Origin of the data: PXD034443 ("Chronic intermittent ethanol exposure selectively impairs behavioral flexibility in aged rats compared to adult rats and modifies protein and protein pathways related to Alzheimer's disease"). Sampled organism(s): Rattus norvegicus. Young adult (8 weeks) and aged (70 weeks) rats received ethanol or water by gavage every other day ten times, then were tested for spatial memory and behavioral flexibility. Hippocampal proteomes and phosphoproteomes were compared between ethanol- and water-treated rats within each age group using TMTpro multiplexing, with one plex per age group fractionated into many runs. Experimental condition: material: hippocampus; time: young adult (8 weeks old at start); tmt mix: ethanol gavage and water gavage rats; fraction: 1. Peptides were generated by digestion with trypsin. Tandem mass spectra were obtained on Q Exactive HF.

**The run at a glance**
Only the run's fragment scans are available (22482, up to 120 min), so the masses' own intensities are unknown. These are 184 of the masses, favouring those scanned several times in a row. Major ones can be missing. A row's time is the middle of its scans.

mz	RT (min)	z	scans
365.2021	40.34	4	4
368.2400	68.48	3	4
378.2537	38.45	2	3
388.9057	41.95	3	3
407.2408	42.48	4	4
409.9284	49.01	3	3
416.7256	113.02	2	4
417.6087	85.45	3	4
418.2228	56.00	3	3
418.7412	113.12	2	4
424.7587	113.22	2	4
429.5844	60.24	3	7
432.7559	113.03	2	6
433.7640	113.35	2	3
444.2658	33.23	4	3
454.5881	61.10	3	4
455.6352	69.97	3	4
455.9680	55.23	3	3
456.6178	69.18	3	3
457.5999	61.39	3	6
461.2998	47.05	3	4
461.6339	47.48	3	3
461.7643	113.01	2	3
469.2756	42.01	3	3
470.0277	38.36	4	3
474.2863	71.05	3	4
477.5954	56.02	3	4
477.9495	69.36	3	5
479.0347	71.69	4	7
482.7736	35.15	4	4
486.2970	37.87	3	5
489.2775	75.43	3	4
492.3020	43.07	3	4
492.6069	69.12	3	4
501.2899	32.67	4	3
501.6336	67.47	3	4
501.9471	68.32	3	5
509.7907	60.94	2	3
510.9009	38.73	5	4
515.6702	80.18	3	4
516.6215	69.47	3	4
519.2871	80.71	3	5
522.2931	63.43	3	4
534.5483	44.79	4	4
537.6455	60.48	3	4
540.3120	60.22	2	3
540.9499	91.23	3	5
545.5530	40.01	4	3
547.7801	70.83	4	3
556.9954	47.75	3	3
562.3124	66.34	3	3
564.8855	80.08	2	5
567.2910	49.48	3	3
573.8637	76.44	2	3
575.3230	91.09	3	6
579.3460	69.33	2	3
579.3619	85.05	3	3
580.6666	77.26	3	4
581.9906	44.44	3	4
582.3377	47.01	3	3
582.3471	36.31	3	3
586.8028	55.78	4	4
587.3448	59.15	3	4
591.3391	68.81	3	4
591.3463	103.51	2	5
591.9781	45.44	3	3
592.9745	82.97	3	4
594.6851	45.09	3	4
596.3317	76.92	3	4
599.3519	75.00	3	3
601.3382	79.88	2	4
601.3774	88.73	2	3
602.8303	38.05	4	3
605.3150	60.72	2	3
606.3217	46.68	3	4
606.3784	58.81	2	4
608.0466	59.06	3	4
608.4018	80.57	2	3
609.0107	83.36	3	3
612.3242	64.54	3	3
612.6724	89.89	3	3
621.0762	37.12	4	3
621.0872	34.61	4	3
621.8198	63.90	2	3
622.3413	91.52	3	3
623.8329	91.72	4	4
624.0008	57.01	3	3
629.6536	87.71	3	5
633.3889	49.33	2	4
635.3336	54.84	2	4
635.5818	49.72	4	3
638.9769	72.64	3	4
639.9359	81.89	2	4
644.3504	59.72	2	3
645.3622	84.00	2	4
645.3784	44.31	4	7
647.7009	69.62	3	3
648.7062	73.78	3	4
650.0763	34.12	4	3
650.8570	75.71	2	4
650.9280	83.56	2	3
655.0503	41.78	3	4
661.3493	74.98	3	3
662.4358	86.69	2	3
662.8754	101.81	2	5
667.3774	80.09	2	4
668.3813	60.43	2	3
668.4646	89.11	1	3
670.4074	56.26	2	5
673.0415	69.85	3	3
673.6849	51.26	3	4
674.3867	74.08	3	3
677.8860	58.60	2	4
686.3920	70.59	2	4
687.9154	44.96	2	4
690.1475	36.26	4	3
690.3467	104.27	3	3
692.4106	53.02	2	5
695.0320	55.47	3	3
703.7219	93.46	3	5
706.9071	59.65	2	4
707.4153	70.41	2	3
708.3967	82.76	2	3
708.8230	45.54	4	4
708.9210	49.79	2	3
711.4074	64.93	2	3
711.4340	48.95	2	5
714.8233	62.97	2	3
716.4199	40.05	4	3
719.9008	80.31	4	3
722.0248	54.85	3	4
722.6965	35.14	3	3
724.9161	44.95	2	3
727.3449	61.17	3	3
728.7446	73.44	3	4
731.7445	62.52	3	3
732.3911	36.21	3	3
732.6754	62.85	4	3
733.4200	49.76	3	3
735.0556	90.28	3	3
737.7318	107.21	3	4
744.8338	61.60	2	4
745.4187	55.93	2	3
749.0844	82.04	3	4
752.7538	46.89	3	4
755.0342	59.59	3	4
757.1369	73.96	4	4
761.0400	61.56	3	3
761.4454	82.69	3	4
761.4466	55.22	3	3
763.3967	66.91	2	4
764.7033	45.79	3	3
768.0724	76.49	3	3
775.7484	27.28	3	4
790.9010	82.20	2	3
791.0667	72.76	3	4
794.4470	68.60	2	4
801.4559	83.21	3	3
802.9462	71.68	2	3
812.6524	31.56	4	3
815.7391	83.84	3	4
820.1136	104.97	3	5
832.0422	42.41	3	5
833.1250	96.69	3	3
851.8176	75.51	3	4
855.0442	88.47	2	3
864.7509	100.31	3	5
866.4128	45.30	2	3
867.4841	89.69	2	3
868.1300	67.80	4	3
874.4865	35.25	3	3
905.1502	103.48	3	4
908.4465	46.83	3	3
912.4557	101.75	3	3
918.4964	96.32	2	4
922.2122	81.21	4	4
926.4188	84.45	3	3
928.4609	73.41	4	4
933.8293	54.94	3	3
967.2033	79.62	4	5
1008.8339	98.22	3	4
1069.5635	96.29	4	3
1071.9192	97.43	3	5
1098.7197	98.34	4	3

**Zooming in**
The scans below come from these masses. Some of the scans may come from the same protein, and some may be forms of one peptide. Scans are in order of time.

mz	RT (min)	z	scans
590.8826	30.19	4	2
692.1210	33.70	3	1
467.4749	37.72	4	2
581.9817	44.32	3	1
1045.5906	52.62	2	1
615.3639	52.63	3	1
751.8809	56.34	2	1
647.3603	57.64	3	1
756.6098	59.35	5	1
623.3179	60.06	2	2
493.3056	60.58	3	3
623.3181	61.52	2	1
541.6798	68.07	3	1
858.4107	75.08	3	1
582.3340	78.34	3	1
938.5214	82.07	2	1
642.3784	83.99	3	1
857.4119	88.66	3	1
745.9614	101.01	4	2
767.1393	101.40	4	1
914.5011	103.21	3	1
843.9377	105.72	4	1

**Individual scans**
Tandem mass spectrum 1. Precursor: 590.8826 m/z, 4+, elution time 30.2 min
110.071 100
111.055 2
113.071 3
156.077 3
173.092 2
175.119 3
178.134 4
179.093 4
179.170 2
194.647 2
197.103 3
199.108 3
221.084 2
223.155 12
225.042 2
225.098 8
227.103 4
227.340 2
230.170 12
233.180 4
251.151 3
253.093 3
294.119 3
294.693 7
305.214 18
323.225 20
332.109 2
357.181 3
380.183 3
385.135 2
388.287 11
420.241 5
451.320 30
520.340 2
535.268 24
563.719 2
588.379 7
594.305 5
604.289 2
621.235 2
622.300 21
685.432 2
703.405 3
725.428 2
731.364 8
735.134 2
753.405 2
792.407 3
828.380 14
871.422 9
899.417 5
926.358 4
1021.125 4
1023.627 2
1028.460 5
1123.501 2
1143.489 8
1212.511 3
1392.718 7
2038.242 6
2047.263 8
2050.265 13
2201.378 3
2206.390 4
Marked peaks: no ion series assigned
Shortlist: unidentified

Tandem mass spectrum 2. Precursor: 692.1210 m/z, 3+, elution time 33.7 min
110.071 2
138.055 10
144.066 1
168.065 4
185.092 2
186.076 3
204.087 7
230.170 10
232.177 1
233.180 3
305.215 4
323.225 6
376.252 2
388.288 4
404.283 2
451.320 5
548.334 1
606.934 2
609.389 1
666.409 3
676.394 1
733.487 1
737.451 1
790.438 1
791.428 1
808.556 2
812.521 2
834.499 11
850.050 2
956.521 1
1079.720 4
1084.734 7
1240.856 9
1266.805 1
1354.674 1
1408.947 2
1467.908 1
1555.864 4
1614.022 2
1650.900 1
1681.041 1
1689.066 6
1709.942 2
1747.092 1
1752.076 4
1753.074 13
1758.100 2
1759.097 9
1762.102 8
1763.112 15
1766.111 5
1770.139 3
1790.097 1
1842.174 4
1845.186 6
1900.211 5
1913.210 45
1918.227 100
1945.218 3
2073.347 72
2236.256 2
Marked peaks: 834.50 y6 | 1240.86 b3 | 451.32 y1 | 305.22 intact tag | 666.41 y4 | 808.56 b2 | 1408.95 b5 | 850.05 y8^2 | 376.25 b1 | 812.52 b8^2 | 609.39 y3 | 733.49 b6^2 | 737.45 y5 | 1266.81 y7
Shortlist:
1) [TMTpro]-AK[TMTpro]K[TMTpro]PAGSAK[TMTpro]	90%

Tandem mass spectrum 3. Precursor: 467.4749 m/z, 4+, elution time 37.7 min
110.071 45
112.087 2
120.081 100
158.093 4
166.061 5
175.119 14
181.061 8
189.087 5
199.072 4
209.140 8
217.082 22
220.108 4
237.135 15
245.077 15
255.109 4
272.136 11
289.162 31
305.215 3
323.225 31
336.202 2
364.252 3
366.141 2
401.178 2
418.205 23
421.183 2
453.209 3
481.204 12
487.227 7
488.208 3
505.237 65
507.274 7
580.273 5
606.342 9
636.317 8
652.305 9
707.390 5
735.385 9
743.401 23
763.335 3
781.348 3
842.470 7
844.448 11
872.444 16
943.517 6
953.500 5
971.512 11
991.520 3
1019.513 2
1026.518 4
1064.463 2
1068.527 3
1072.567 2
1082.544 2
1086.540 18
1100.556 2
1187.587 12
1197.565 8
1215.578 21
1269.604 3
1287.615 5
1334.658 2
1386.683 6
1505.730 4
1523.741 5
Marked peaks: 120.08 F immonium | 505.24 y4 | 110.07 H immonium | 289.16 y2 | 418.21 y3 | 217.08 SE internal | 1215.58 b8 | 1086.54 b7 | 245.08 DE internal | 237.14 VH internal | 175.12 y1 | 1187.59 a8 | 272.14 y2-NH3 | 971.51 b6 | 652.31 y5 | 209.14 VH-CO internal | 1197.57 b8-H2O | 487.23 y4-H2O | 943.52 a6 | 953.50 b6-H2O | 189.09 SE-CO internal | 199.07 SE-H2O internal | 158.09 y1-NH3 | 1068.53 b7-H2O | 763.34 y6-H2O | 488.21 y4-NH3 | 305.22 intact tag | 781.35 y6 | 112.09 R-NH3 immonium | 336.20 VHV internal | 401.18 y3-NH3 | 1064.46 y9-H2O
Shortlist:
1) [TMTpro]-DEVHVSDEFSENR	98%

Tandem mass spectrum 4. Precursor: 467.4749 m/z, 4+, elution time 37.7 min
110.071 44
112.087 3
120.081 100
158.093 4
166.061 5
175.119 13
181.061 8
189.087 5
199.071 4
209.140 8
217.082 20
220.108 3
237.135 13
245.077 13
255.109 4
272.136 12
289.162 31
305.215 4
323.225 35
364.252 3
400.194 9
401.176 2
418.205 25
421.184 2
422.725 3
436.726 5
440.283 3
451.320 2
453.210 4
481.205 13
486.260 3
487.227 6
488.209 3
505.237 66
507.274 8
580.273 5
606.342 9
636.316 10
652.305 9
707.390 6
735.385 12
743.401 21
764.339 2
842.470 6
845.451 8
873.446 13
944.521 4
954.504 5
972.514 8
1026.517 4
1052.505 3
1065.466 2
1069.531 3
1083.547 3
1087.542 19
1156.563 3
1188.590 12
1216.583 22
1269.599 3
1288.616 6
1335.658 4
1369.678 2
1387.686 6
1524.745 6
The same precursor as scan 3 and at about the same time. Recurring here: that scan's y1, y2, y3, y4 and y5.
Marked peaks: 120.08 F immonium | 505.24 y4 | 110.07 H immonium | 289.16 y2 | 418.21 y3 | 217.08 SE internal | 245.08 DE internal | 175.12 y1 | 237.14 VH internal | 272.14 y2-NH3 | 652.31 y5 | 400.19 y3-H2O | 209.14 VH-CO internal | 487.23 y4-H2O | 189.09 SE-CO internal | 199.07 SE-H2O internal | 305.22 intact tag | 158.09 y1-NH3 | 488.21 y4-NH3 | 486.26 b6^2 | 112.09 R-NH3 immonium | 401.18 y3-NH3
Shortlist:
1) [TMTpro]-DEVHVSDEFSENR	99%

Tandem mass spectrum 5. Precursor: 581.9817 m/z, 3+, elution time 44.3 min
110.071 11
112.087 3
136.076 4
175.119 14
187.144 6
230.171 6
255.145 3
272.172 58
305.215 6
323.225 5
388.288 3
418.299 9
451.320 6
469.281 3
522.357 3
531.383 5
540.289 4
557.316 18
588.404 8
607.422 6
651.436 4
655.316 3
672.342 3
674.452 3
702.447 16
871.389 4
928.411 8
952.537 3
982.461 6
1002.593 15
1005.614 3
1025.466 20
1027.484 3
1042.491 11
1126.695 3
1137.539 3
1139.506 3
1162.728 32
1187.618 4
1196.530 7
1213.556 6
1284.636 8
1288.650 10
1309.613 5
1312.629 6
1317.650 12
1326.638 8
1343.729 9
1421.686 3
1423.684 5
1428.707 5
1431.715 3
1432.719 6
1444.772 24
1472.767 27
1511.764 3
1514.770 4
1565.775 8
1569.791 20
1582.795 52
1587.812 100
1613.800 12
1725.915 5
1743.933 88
Marked peaks: 1743.93 precursor | 272.17 y2 | 1472.77 b11 | 1444.77 a11 | 1025.47 y9-NH3 | 557.32 y4 | 702.45 b4 | 175.12 y1 | 1042.49 y9 | 1343.73 b10 | 418.30 b1 | 588.40 b3 | 1326.64 y12 | 928.41 y8-NH3 | 1196.53 y11-NH3 | 1213.56 y11 | 305.22 intact tag | 1309.61 y12-NH3 | 531.38 b2 | 871.39 y7-NH3 | 540.29 y4-NH3 | 1187.62 b9 | 255.15 y2-NH3 | 672.34 y5 | 655.32 y5-NH3 | 674.45 a4 | 1139.51 y10-NH3 | 112.09 R-NH3 immonium
Shortlist:
1) [TMTpro]-LLGNPGSEDREPR	99%

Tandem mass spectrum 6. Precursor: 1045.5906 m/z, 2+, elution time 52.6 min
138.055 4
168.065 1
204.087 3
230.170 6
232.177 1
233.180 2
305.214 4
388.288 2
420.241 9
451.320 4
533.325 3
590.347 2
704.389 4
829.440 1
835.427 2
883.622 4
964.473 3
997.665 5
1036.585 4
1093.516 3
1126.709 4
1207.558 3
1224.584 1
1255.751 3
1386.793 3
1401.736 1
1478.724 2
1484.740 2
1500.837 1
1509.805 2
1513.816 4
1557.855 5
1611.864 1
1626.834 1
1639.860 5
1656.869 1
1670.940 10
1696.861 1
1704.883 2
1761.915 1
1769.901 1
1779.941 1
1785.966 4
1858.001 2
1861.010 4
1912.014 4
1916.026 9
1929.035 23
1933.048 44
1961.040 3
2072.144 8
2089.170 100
Marked peaks: 1670.94 y9 | 420.24 b1 | 1639.86 b9 | 1557.86 y8 | 997.67 y3 | 451.32 y1 | 1126.71 y4 | 1036.59 precursor-H2O^2 | 704.39 b4 | 305.21 intact tag | 883.62 y2 | 1386.79 y6 | 964.47 b6 | 1093.52 b7 | 1255.75 y5 | 533.33 b2 | 1207.56 b8 | 835.43 b5 | 590.35 b3 | 1611.86 a9 | 1500.84 y7
Shortlist:
1) [TMTpro]-DLGNMEENK[TMTpro]K[TMTpro]	99%

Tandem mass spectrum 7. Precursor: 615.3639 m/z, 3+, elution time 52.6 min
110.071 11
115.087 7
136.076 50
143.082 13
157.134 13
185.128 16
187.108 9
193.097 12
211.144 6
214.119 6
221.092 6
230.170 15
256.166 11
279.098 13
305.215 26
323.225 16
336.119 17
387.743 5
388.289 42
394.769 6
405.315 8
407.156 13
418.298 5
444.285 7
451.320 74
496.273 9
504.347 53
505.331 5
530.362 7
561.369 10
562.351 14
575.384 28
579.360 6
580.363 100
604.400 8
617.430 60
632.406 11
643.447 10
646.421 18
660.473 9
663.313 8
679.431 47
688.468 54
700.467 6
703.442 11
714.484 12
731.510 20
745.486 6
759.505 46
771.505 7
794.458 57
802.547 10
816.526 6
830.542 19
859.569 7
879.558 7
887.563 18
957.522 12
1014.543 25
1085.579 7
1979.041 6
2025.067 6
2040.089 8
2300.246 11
Marked peaks: 580.36 y2 | 451.32 y1 | 617.43 b3 | 794.46 y4 | 688.47 b4 | 504.35 b2 | 136.08 Y immonium | 679.43 y3 | 759.51 b5 | 305.22 intact tag | 1014.54 y6 | 731.51 a5 | 830.54 b6 | 887.56 b7 | 336.12 GYD internal | 185.13 AL internal | 562.35 y2-H2O | 143.08 AA internal | 279.10 YD internal | 407.16 AGYD internal | 157.13 AL-CO internal | 957.52 y5 | 193.10 GY-CO internal | 256.17 ALA internal | 802.55 a6 | 660.47 a4 | 405.32 a1 | 115.09 AA-CO internal | 859.57 a7 | 1085.58 y7 | 444.29 b7^2 | 221.09 GY internal | 214.12 AAA internal
Shortlist:
1) K[TMTpro]ALAAAGYDVEK[TMTpro]	98%

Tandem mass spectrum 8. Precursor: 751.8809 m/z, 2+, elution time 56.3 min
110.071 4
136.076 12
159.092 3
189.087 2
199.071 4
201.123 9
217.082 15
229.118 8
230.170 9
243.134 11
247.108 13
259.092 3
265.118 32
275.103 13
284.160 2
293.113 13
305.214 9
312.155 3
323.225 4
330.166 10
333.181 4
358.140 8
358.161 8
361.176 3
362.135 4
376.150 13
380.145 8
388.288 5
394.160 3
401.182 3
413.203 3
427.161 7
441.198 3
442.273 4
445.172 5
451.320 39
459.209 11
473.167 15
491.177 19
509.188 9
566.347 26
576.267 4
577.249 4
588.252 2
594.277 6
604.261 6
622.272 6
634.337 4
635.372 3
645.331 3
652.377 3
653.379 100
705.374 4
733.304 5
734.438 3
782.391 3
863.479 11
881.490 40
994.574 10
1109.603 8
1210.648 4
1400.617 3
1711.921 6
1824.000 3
Marked peaks: 653.38 y3 | 881.49 y5 | 451.32 y1 | 265.12 a2 | 566.35 y2 | 491.18 b4-H2O | 217.08 TD internal | 376.15 b3-H2O | 293.11 b2 | 275.10 b2-H2O | 136.08 Y immonium | 863.48 y5-H2O | 243.13 LE internal | 459.21 TDLE internal | 994.57 y6 | 330.17 TDL internal | 305.21 intact tag | 201.12 DL-CO internal | 509.19 b4 | 358.16 DLE internal | 1109.60 y7 | 229.12 DL internal | 380.15 YTD internal | 604.26 b5-H2O | 622.27 b5 | 594.28 a5 | 733.30 b6-H2O | 1210.65 y8 | 362.14 YTD-H2O internal | 199.07 TD-H2O internal | 635.37 y3-H2O | 734.44 y4-H2O | 394.16 b3 | 312.16 TDL-H2O internal | 189.09 TD-CO internal
Shortlist:
1) EYTDLEVSDK[TMTpro]	99%

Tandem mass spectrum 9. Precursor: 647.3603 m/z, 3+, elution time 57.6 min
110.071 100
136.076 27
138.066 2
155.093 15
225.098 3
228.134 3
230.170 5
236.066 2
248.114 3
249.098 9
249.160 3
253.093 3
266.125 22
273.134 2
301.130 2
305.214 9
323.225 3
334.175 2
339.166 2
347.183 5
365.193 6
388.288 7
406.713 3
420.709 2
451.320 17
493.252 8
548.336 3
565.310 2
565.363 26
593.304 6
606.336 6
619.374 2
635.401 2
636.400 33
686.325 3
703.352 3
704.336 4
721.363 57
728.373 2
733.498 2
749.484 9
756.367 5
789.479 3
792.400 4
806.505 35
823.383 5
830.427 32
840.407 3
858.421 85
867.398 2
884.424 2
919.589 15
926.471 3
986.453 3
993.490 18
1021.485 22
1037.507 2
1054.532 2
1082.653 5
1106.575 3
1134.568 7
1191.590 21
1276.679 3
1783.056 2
Marked peaks: 110.07 H immonium | 858.42 b7 | 721.36 b6 | 806.51 y5 | 636.40 y3 | 830.43 a7 | 136.08 Y immonium | 565.36 y2 | 266.13 b2 | 1021.49 b8 | 1191.59 b10 | 993.49 a8 | 451.32 y1 | 919.59 y6 | 249.10 b2-NH3 | 305.21 intact tag | 749.48 y4 | 493.25 b4 | 1134.57 b9 | 606.34 b5 | 365.19 b3 | 347.18 b3-H2O | 1082.65 y7 | 704.34 b6-NH3 | 225.10 DH-CO internal | 1106.58 a9 | 840.41 b7-H2O | 789.48 y5-NH3 | 228.13 QV internal | 248.11 b2-H2O | 253.09 DH internal | 703.35 b6-H2O | 548.34 y2-NH3 | 420.71 b7-H2O^2 | 619.37 y3-NH3 | 273.13 HY-CO internal | 334.18 YLG internal | 301.13 HY internal
Shortlist:
1) HQVQIDHYLGLANK[TMTpro]	99%

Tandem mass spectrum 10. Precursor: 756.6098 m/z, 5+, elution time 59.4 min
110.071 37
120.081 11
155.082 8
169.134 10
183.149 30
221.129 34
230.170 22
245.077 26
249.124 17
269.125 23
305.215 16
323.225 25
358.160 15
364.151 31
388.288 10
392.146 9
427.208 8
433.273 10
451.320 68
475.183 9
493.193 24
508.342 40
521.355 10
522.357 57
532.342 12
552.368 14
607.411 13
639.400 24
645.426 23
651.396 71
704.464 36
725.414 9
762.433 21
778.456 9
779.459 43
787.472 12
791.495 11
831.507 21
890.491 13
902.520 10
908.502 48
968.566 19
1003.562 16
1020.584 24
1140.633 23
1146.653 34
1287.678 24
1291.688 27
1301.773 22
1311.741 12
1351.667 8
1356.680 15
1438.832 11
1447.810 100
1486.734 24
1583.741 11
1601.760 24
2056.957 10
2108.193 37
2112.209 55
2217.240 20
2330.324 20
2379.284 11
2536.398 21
Marked peaks: 451.32 y1 | 508.34 y2 | 110.07 H immonium | 704.46 y4 | 2536.40 b15-H3PO4 | 2330.32 b13 | 2217.24 b12 | 305.22 intact tag | 607.41 y3 | 791.50 y5 | 902.52 y6-H2O
Shortlist:
1) [TMTpro]-SK[TMTpro]DK[TMTpro]EDLVC[Carbamidomethyl]SAALHS[Phospho]PQESPVGK[TMTpro]	80%

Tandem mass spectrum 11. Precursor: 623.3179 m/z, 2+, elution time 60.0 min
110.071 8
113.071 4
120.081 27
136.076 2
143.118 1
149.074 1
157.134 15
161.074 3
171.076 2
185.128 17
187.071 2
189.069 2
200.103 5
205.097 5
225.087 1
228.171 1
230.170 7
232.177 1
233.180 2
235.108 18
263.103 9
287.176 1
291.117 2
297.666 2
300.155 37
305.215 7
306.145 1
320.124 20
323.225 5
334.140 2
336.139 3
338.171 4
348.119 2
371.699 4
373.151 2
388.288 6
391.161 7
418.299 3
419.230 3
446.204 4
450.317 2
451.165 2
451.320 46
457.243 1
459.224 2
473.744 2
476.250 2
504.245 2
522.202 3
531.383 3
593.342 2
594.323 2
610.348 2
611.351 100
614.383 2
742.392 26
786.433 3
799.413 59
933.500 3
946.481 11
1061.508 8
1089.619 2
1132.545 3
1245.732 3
Marked peaks: 611.35 y2 | 799.41 y4 | 451.32 y1 | 300.16 b3 | 120.08 F immonium | 742.39 y3 | 320.12 DFG internal | 235.11 DF-CO internal | 185.13 b2 | 157.13 a2 | 946.48 y5 | 263.10 DF internal | 1061.51 y6 | 391.16 ADFG internal | 305.22 intact tag | 205.10 FG internal | 1132.55 y7 | 161.07 GM-CO internal | 336.14 FGM internal | 187.07 AD internal | 593.34 y2-H2O | 504.25 b5 | 473.74 y5^2 | 594.32 y2-NH3 | 189.07 GM internal | 334.14 ADF internal | 476.25 a5 | 451.17 DFGM internal
Shortlist:
1) IADFGMC[Carbamidomethyl]K[TMTpro]	65%
2) LADFGMC[Carbamidomethyl]K[TMTpro]	30%

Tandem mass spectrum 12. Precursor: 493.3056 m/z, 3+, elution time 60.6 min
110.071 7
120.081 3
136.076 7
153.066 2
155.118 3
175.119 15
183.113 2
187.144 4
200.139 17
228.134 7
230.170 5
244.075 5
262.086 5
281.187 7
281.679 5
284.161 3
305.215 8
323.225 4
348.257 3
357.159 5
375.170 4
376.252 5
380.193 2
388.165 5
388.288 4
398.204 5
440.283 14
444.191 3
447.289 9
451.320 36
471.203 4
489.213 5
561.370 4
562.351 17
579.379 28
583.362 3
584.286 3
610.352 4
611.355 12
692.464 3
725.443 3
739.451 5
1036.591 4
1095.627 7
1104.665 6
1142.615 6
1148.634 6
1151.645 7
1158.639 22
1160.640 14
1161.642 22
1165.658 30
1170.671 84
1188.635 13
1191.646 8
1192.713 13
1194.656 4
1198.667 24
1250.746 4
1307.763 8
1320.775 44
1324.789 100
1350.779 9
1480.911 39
Marked peaks: no ion series assigned
Shortlist: none found

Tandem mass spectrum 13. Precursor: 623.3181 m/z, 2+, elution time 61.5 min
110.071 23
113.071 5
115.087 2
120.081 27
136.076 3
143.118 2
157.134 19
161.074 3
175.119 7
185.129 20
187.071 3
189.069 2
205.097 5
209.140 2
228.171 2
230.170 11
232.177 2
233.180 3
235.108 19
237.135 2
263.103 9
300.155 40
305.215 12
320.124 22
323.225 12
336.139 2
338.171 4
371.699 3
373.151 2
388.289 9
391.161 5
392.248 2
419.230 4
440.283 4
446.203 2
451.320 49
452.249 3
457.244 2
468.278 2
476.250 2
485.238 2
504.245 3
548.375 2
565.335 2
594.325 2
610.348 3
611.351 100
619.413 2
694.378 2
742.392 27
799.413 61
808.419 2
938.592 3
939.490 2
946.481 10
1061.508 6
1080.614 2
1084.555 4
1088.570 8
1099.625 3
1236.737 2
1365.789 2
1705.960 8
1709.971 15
Marked peaks: 611.35 y2 | 799.41 y4 | 451.32 y1 | 300.16 b3 | 120.08 F immonium | 742.39 y3 | 320.12 DFG internal | 185.13 b2 | 235.11 DF-CO internal | 157.13 a2 | 305.22 intact tag | 946.48 y5 | 263.10 DF internal | 1061.51 y6 | 391.16 ADFG internal | 205.10 FG internal | 161.07 GM-CO internal | 187.07 AD internal | 504.25 b5 | 336.14 FGM internal | 189.07 GM internal | 594.33 y2-NH3 | 476.25 a5
Shortlist:
1) IADFGMC[Carbamidomethyl]K[TMTpro]	65%
2) LADFGMC[Carbamidomethyl]K[TMTpro]	30%

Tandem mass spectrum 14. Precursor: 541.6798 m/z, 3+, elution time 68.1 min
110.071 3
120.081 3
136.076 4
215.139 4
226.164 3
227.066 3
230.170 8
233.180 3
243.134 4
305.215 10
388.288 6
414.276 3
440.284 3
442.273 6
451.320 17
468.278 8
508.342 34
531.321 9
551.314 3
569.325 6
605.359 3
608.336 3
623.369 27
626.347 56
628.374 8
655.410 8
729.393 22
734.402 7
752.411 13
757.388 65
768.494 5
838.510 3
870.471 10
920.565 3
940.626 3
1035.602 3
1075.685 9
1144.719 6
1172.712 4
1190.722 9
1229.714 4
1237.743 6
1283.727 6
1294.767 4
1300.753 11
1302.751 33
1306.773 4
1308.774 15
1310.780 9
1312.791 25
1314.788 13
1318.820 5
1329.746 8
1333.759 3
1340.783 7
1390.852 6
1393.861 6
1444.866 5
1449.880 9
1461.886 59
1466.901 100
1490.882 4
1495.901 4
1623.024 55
Marked peaks: 1623.02 precursor | 451.32 y1 | 305.22 intact tag | 1075.69 y7 | 531.32 b2-NH3 | 655.41 y3 | 628.37 b3-NH3 | 1144.72 a8 | 768.49 y4 | 1172.71 b8 | 120.08 F immonium | 838.51 b5-NH3 | 226.16 y1^2
Shortlist:
1) [TMTpro]-SRPPLLGFK[TMTpro]	60%

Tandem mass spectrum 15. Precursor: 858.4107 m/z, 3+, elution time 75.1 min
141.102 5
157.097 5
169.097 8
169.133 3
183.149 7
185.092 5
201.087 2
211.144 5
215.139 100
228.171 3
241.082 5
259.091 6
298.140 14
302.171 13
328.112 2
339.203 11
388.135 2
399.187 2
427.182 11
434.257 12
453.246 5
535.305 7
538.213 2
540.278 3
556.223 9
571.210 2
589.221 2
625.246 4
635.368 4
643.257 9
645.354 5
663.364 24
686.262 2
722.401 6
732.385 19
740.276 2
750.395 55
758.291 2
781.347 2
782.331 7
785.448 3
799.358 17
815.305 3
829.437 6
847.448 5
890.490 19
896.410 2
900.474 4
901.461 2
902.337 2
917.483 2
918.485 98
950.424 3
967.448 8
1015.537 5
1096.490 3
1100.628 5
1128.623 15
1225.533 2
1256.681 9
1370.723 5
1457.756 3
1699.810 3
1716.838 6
Marked peaks: 215.14 y2 | 918.49 b6 | 750.40 b4 | 663.36 b3 | 890.49 a6 | 732.39 b4-H2O | 1128.62 b8 | 298.14 PAE internal | 302.17 y3 | 434.26 b1 | 339.20 PLQ internal | 427.18 PAEE internal | 1256.68 b9 | 643.26 PAEEES internal | 556.22 PAEEE internal | 169.10 PA internal | 535.31 b2 | 183.15 PL-CO internal | 722.40 a4 | 1716.84 b14 | 829.44 b5-H2O | 259.09 EE internal | 1100.63 a8 | 847.45 b5 | 185.09 SP internal | 157.10 SP-CO internal | 241.08 EE-H2O internal | 1370.72 b10 | 141.10 PA-CO internal | 211.14 PL internal | 453.25 PLQN internal | 645.35 b3-H2O | 1015.54 b7 | 900.47 b6-H2O | 635.37 a3 | 1699.81 b14-NH3 | 540.28 PLQNS internal | 1457.76 b11 | 901.46 b6-NH3 | 388.14 EEE internal | 201.09 AE internal
Shortlist:
1) [TMTpro]-ETQSPAPLQNSSGDPAEEESPV	99%

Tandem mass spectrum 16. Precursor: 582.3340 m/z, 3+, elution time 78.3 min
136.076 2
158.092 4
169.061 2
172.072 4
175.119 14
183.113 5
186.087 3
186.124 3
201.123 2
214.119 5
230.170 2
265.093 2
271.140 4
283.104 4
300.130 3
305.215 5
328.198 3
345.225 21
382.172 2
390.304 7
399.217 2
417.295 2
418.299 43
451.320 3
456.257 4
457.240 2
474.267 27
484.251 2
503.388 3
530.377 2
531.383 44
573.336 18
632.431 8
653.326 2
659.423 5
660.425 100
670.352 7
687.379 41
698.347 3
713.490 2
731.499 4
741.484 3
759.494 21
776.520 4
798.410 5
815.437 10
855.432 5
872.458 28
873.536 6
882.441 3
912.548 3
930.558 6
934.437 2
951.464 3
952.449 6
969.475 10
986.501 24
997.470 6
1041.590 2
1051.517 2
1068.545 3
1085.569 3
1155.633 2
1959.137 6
Marked peaks: 660.43 b3 | 531.38 b2 | 418.30 b1 | 687.38 y6 | 872.46 y8 | 474.27 y4 | 986.50 y9 | 759.49 b4 | 345.23 y3 | 573.34 y5 | 175.12 y1 | 815.44 y7 | 969.48 y9-NH3 | 632.43 a3 | 390.30 a1 | 670.35 y6-NH3 | 930.56 b6 | 873.54 b5 | 798.41 y7-NH3 | 214.12 VN internal | 855.43 y8-NH3 | 305.22 intact tag | 172.07 NG internal | 456.26 y4-H2O | 158.09 y1-NH3 | 731.50 a4 | 271.14 VNG internal | 186.12 VN-CO internal | 300.13 NGQ internal | 741.48 b4-H2O | 1085.57 y10 | 503.39 a2 | 186.09 GQ internal | 1068.55 y10-NH3 | 328.20 y3-NH3 | 912.55 b6-H2O | 457.24 y4-NH3 | 1155.63 b8-NH3 | 399.22 y7-H2O^2 | 1041.59 b7-NH3
Shortlist:
1) [TMTpro]-LIEVNGQNVEGLR	99%

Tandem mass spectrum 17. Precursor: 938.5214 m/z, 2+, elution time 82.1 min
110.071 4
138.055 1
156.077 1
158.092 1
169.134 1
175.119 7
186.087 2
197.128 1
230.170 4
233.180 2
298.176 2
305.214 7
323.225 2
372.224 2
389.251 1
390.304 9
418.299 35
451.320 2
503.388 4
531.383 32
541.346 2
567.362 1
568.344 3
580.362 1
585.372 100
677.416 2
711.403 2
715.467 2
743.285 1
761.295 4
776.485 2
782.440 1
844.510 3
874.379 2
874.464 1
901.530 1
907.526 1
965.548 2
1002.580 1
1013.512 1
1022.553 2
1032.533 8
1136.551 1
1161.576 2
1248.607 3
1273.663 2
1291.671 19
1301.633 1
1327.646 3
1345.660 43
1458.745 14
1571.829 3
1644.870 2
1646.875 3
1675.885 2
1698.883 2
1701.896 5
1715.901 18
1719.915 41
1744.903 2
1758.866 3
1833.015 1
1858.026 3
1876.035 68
Marked peaks: 585.37 y5 | 1876.04 precursor | 1345.66 y13 | 418.30 b1 | 531.38 b2 | 1291.67 b10 | 1458.75 y14 | 390.30 a1 | 1032.53 y10 | 305.21 intact tag | 175.12 y1 | 503.39 a2 | 844.51 b5 | 1248.61 y12 | 568.34 y5-NH3 | 1327.65 y13-H2O | 1161.58 y11 | 298.18 LPS internal | 1273.66 b10-H2O | 715.47 b4 | 372.22 y3-NH3 | 1002.58 b7 | 158.09 y1-NH3 | 901.53 b6 | 389.25 y3 | 169.13 PV-CO internal | 567.36 y5-H2O | 197.13 PV internal | 874.46 y8
Shortlist:
1) [TMTpro]-LLPSEGTSSDPVTLR	99%

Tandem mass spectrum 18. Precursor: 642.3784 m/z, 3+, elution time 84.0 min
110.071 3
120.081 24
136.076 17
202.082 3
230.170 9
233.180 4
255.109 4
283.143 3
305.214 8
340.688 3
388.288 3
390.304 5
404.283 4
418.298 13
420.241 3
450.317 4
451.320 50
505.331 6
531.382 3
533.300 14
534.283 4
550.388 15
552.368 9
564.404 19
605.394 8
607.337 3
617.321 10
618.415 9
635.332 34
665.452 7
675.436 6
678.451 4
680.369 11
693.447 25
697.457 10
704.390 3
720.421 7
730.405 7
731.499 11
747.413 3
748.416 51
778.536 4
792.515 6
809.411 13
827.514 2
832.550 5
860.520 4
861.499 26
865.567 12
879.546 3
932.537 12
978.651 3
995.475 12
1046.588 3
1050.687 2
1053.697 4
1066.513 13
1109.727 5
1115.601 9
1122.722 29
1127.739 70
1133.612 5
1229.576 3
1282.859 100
Marked peaks: 748.42 b4 | 451.32 y1 | 635.33 b3 | 861.50 b5 | 693.45 y3 | 564.40 y2 | 932.54 b6 | 617.32 b3-H2O | 1115.60 b8-H2O | 305.21 intact tag | 730.41 b4-H2O | 720.42 a4 | 792.52 y4 | 675.44 y3-H2O | 1133.61 b8 | 534.28 b2 | 879.55 y5 | 1046.59 b7 | 607.34 a3 | 420.24 b1
Shortlist:
1) [TMTpro]-DNTILANSVELK[TMTpro]	99%

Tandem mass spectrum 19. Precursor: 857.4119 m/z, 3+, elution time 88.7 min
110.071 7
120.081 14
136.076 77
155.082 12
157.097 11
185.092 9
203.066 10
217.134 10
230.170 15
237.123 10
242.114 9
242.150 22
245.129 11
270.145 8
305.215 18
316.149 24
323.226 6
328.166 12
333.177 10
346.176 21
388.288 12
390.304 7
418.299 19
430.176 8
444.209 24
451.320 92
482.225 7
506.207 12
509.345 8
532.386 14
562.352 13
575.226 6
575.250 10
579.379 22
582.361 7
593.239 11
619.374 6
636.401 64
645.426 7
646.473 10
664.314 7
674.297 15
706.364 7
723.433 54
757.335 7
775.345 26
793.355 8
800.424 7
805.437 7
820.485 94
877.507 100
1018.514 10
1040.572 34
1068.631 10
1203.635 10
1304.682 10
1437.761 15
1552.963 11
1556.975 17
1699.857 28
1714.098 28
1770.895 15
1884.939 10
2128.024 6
Marked peaks: 877.51 y6 | 820.49 y5 | 451.32 y1 | 136.08 Y immonium | 636.40 y3 | 723.43 y4 | 1040.57 y7 | 316.15 b3 | 444.21 b4 | 242.15 IQ internal | 579.38 y2 | 346.18 PFT internal | 305.22 intact tag | 120.08 F immonium | 562.35 y2-NH3 | 155.08 GP internal | 328.17 PFT-H2O internal | 506.21 PFTC[Carbamidomethyl] internal | 157.10 PS-CO internal | 593.24 PFTC[Carbamidomethyl]S internal | 245.13 PF internal | 217.13 PF-CO internal | 1304.68 y9 | 203.07 b2 | 1203.64 y8 | 575.25 b5 | 242.11 GPS internal | 185.09 PS internal | 619.37 y3-NH3
Shortlist:
1) SDIQMPFTC[Carbamidomethyl]SVTYYGPSGQK[TMTpro]	99%

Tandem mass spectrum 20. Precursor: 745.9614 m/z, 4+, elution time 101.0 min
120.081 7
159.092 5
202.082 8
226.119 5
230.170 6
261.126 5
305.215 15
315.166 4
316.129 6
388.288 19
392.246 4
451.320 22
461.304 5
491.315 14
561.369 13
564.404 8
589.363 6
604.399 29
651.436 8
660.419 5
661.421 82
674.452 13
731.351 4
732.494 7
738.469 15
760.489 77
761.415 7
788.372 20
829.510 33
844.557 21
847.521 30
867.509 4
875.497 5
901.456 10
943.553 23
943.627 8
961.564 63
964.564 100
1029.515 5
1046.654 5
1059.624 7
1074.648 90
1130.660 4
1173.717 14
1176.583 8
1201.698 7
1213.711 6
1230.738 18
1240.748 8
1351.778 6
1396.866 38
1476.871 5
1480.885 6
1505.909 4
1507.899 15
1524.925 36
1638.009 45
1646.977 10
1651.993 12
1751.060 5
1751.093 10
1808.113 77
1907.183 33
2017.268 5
Marked peaks: 964.56 y6 | 1074.65 b8 | 661.42 b4 | 1808.11 y11 | 760.49 b5 | 961.56 b7 | 1638.01 y9 | 1396.87 y7 | 1524.93 y8 | 829.51 b6-H2O | 1907.18 y12 | 847.52 b6 | 604.40 b3 | 943.55 b7-H2O | 451.32 y1 | 1230.74 b10 | 738.47 y4 | 305.22 intact tag | 1507.90 y8-NH3 | 491.32 b2 | 1173.72 b9 | 561.37 QK[TMTpro] internal | 674.45 LQK[TMTpro] internal | 1751.09 y10 | 202.08 SN internal | 651.44 y3 | 564.40 y2 | 732.49 a5 | 1213.71 b10-NH3 | 1046.65 a8 | 2017.27 b14 | 867.51 y5 | 315.17 SNL internal | 392.25 b1
Shortlist:
1) [TMTpro]-SVLGVSNLVGILQK[TMTpro]PESSLK[TMTpro]	99%

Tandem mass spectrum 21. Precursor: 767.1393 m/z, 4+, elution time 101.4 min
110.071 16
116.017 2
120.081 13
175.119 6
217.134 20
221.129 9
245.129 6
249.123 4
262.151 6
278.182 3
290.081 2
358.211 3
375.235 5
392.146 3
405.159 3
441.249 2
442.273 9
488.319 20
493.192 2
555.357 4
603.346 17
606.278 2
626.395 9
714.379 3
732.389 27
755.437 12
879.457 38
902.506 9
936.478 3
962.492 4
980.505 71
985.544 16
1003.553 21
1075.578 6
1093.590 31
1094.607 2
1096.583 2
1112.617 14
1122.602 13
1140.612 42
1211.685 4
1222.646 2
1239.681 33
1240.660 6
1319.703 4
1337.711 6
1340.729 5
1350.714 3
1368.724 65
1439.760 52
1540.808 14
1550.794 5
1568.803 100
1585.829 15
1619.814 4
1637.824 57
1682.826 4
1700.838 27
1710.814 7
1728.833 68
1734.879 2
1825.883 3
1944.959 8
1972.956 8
Marked peaks: 1568.80 b11 | 980.51 y8 | 1728.83 b12 | 1368.72 b9 | 1439.76 b10 | 1140.61 b7 | 879.46 y7 | 1239.68 b8 | 1093.59 y9 | 732.39 y6 | 1700.84 a12 | 1003.55 b6 | 488.32 y4 | 217.13 PF-CO internal | 603.35 y5 | 985.54 b6-H2O | 110.07 H immonium | 1112.62 a7 | 1540.81 a11 | 1122.60 b7-H2O | 120.08 F immonium | 755.44 b4 | 442.27 b1 | 221.13 FT-CO internal | 902.51 b5 | 626.40 b3 | 1972.96 b14 | 1944.96 a14 | 1710.81 b12-H2O | 245.13 PF internal | 1075.58 y9-H2O | 175.12 y1 | 1337.71 y11 | 262.15 y2 | 1240.66 y10 | 375.24 y3 | 1550.79 b11-H2O | 1340.73 a9 | 1319.70 y11-H2O | 962.49 y8-H2O | 1211.69 a8 | 249.12 FT internal | 555.36 b2 | 714.38 y6-H2O | 392.15 FED internal | 1825.88 b13 | 278.18 b2^2 | 405.16 C[Carbamidomethyl]PF internal | 1350.71 b9-H2O | 358.21 y3-NH3 | 1222.65 y10-H2O | 493.19 TFED internal | 290.08 EC[Carbamidomethyl] internal
Shortlist:
1) [TMTpro]-HLAEFTHVEAEC[Carbamidomethyl]PFLTFEDLLSR	99%

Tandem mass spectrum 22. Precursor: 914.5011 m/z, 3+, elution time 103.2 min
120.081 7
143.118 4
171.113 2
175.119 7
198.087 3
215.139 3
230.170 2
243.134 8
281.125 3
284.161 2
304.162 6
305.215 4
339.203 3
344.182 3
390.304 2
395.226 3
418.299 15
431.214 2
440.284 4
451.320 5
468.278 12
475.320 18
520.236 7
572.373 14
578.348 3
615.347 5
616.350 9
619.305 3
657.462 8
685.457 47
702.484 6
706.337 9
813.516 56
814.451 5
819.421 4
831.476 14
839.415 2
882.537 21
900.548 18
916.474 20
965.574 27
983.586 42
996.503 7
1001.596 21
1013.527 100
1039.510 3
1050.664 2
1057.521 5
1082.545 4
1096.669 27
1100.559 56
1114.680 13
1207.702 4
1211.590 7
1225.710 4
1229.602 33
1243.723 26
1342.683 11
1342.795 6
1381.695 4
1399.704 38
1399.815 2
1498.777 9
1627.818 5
Marked peaks: 1013.53 y9 | 813.52 b5 | 1100.56 y10 | 685.46 b4 | 983.59 b7-H2O | 1399.70 y13 | 1229.60 y11 | 1096.67 b8-H2O | 1243.72 b9 | 882.54 b6-H2O | 1001.60 b7 | 916.47 y8 | 900.55 b6 | 475.32 b2 | 418.30 b1 | 572.37 b3 | 1114.68 b8 | 1342.68 y12 | 1498.78 y14 | 706.34 y6 | 657.46 a4 | 243.13 LE internal | 520.24 y4 | 1211.59 y11-H2O | 175.12 y1 | 996.50 y9-NH3 | 304.16 y2 | 1342.80 b10 | 1627.82 y15 | 1082.55 y10-H2O | 305.22 intact tag | 1225.71 b9-H2O | 143.12 GL-CO internal | 1381.70 y13-H2O | 819.42 y7 | 215.14 TL internal | 619.31 y5 | 339.20 PLQ internal | 344.18 TLE internal | 390.30 a1 | 171.11 GL internal | 431.21 STLE internal | 1399.82 b11
Shortlist:
1) [TMTpro]-IGPLQSTLEVGLESPPLSVSEER	99%

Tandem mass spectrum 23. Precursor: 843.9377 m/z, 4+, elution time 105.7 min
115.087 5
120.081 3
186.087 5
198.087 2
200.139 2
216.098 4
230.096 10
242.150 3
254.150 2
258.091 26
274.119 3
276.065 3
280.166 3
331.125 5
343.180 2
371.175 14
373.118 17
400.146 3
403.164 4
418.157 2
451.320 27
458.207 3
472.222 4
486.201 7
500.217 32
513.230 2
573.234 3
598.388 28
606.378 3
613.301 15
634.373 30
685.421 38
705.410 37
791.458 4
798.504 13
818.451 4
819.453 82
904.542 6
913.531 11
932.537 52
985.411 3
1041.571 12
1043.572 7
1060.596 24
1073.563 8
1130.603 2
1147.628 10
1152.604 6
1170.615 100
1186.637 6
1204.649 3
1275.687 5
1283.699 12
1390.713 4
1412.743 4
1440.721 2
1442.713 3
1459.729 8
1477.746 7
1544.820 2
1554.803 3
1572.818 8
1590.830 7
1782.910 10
Marked peaks: 1170.62 y7 | 819.45 b5 | 932.54 b6 | 685.42 y3 | 705.41 b4 | 500.22 PC[Carbamidomethyl]LE internal | 634.37 b3 | 598.39 y2 | 451.32 y1 | 258.09 PC[Carbamidomethyl] internal | 1060.60 b7 | 373.12 PC[Carbamidomethyl]D internal | 613.30 PC[Carbamidomethyl]LEL internal | 371.18 LPC[Carbamidomethyl] internal | 798.50 y4 | 1283.70 y8 | 913.53 y5 | 1147.63 b8 | 230.10 PC[Carbamidomethyl]-CO internal | 1782.91 y12 | 1073.56 y6 | 1459.73 b12-H2O | 1572.82 b13-H2O | 1590.83 b13 | 486.20 LPC[Carbamidomethyl]D internal | 1477.75 b12 | 1043.57 b7-NH3 | 1186.64 b9-H2O | 1152.60 y7-H2O | 904.54 a6 | 1275.69 b10 | 186.09 AN internal | 331.13 SGAD internal | 403.16 C[Carbamidomethyl]LE internal | 1412.74 y9 | 216.10 QS internal | 791.46 a5 | 1390.71 b11 | 120.08 F immonium | 458.21 SLPC[Carbamidomethyl] internal | 573.23 PC[Carbamidomethyl]DLS internal | 1204.65 b9 | 606.38 a3 | 242.15 IQ internal | 276.07 C[Carbamidomethyl]D internal | 198.09 QS-H2O internal | 1130.60 b8-NH3
Shortlist:
1) [TMTpro]-SEIANIQSGADSLPC[Carbamidomethyl]LELPC[Carbamidomethyl]DLSFK[TMTpro]	99%

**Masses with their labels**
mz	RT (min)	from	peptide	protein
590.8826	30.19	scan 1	unlabelled	-
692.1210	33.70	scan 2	[TMTpro]-AK[TMTpro]K[TMTpro]PAGSAK[TMTpro]	a variant or close relative of H1-4
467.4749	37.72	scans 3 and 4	[TMTpro]-DEVHVSDEFSENR	Rtn4
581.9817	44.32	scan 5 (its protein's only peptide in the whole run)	[TMTpro]-LLGNPGSEDREPR	Hsd17b8 (rests on one peptide)
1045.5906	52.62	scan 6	[TMTpro]-DLGNMEENK[TMTpro]K[TMTpro]	Alcam
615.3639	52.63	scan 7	K[TMTpro]ALAAAGYDVEK[TMTpro]	H1-4 (or a close relative)
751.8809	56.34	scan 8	EYTDLEVSDK[TMTpro]	Rtn4
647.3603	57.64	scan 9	HQVQIDHYLGLANK[TMTpro]	Rtn4
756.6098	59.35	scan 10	[TMTpro]-SK[TMTpro]DK[TMTpro]EDLVC[Carbamidomethyl]SAALHS[Phospho]PQESPVGK[TMTpro] (uncertain)	Rtn4, if the peptide is right
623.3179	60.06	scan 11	IADFGMC[Carbamidomethyl]K[TMTpro] (I or L uncertain)	Prkce (or a close relative)
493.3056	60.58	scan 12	unlabelled	-
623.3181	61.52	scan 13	IADFGMC[Carbamidomethyl]K[TMTpro] (I or L uncertain)	Prkce (or a close relative)
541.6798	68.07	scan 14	[TMTpro]-SRPPLLGFK[TMTpro] (uncertain)	Ube3c, if the peptide is right
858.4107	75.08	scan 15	[TMTpro]-ETQSPAPLQNSSGDPAEEESPV	Slc16a1
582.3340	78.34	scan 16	[TMTpro]-LIEVNGQNVEGLR	Nherf2
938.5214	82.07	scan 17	[TMTpro]-LLPSEGTSSDPVTLR	Amfr
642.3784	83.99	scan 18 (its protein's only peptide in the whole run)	[TMTpro]-DNTILANSVELK[TMTpro]	Clmn (rests on one peptide)
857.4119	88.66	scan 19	SDIQMPFTC[Carbamidomethyl]SVTYYGPSGQK[TMTpro]	Alcam
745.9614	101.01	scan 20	[TMTpro]-SVLGVSNLVGILQK[TMTpro]PESSLK[TMTpro]	Ltn1
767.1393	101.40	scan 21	[TMTpro]-HLAEFTHVEAEC[Carbamidomethyl]PFLTFEDLLSR	Nars1
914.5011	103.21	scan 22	[TMTpro]-IGPLQSTLEVGLESPPLSVSEER	Ube3c
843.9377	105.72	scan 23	[TMTpro]-SEIANIQSGADSLPC[Carbamidomethyl]LELPC[Carbamidomethyl]DLSFK[TMTpro]	Rtn4

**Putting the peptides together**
- Scans 2 and 7: 2 peptides of Histone H1.4 (H1-4, P15865) or of its close relatives.
- Scans 3, 4, 8, 9 and 23: 4 peptides of Reticulon-4 (Rtn4, Q9JK11). These scans cover residues 861-895, 901-913 and 1129-1142 of its 1163 residues. Scan 10 may belong here too.
- Scans 6 and 19: 2 peptides of CD166 antigen (Alcam, O35112). These scans cover residues 212-231 and 564-573 of its 583 residues.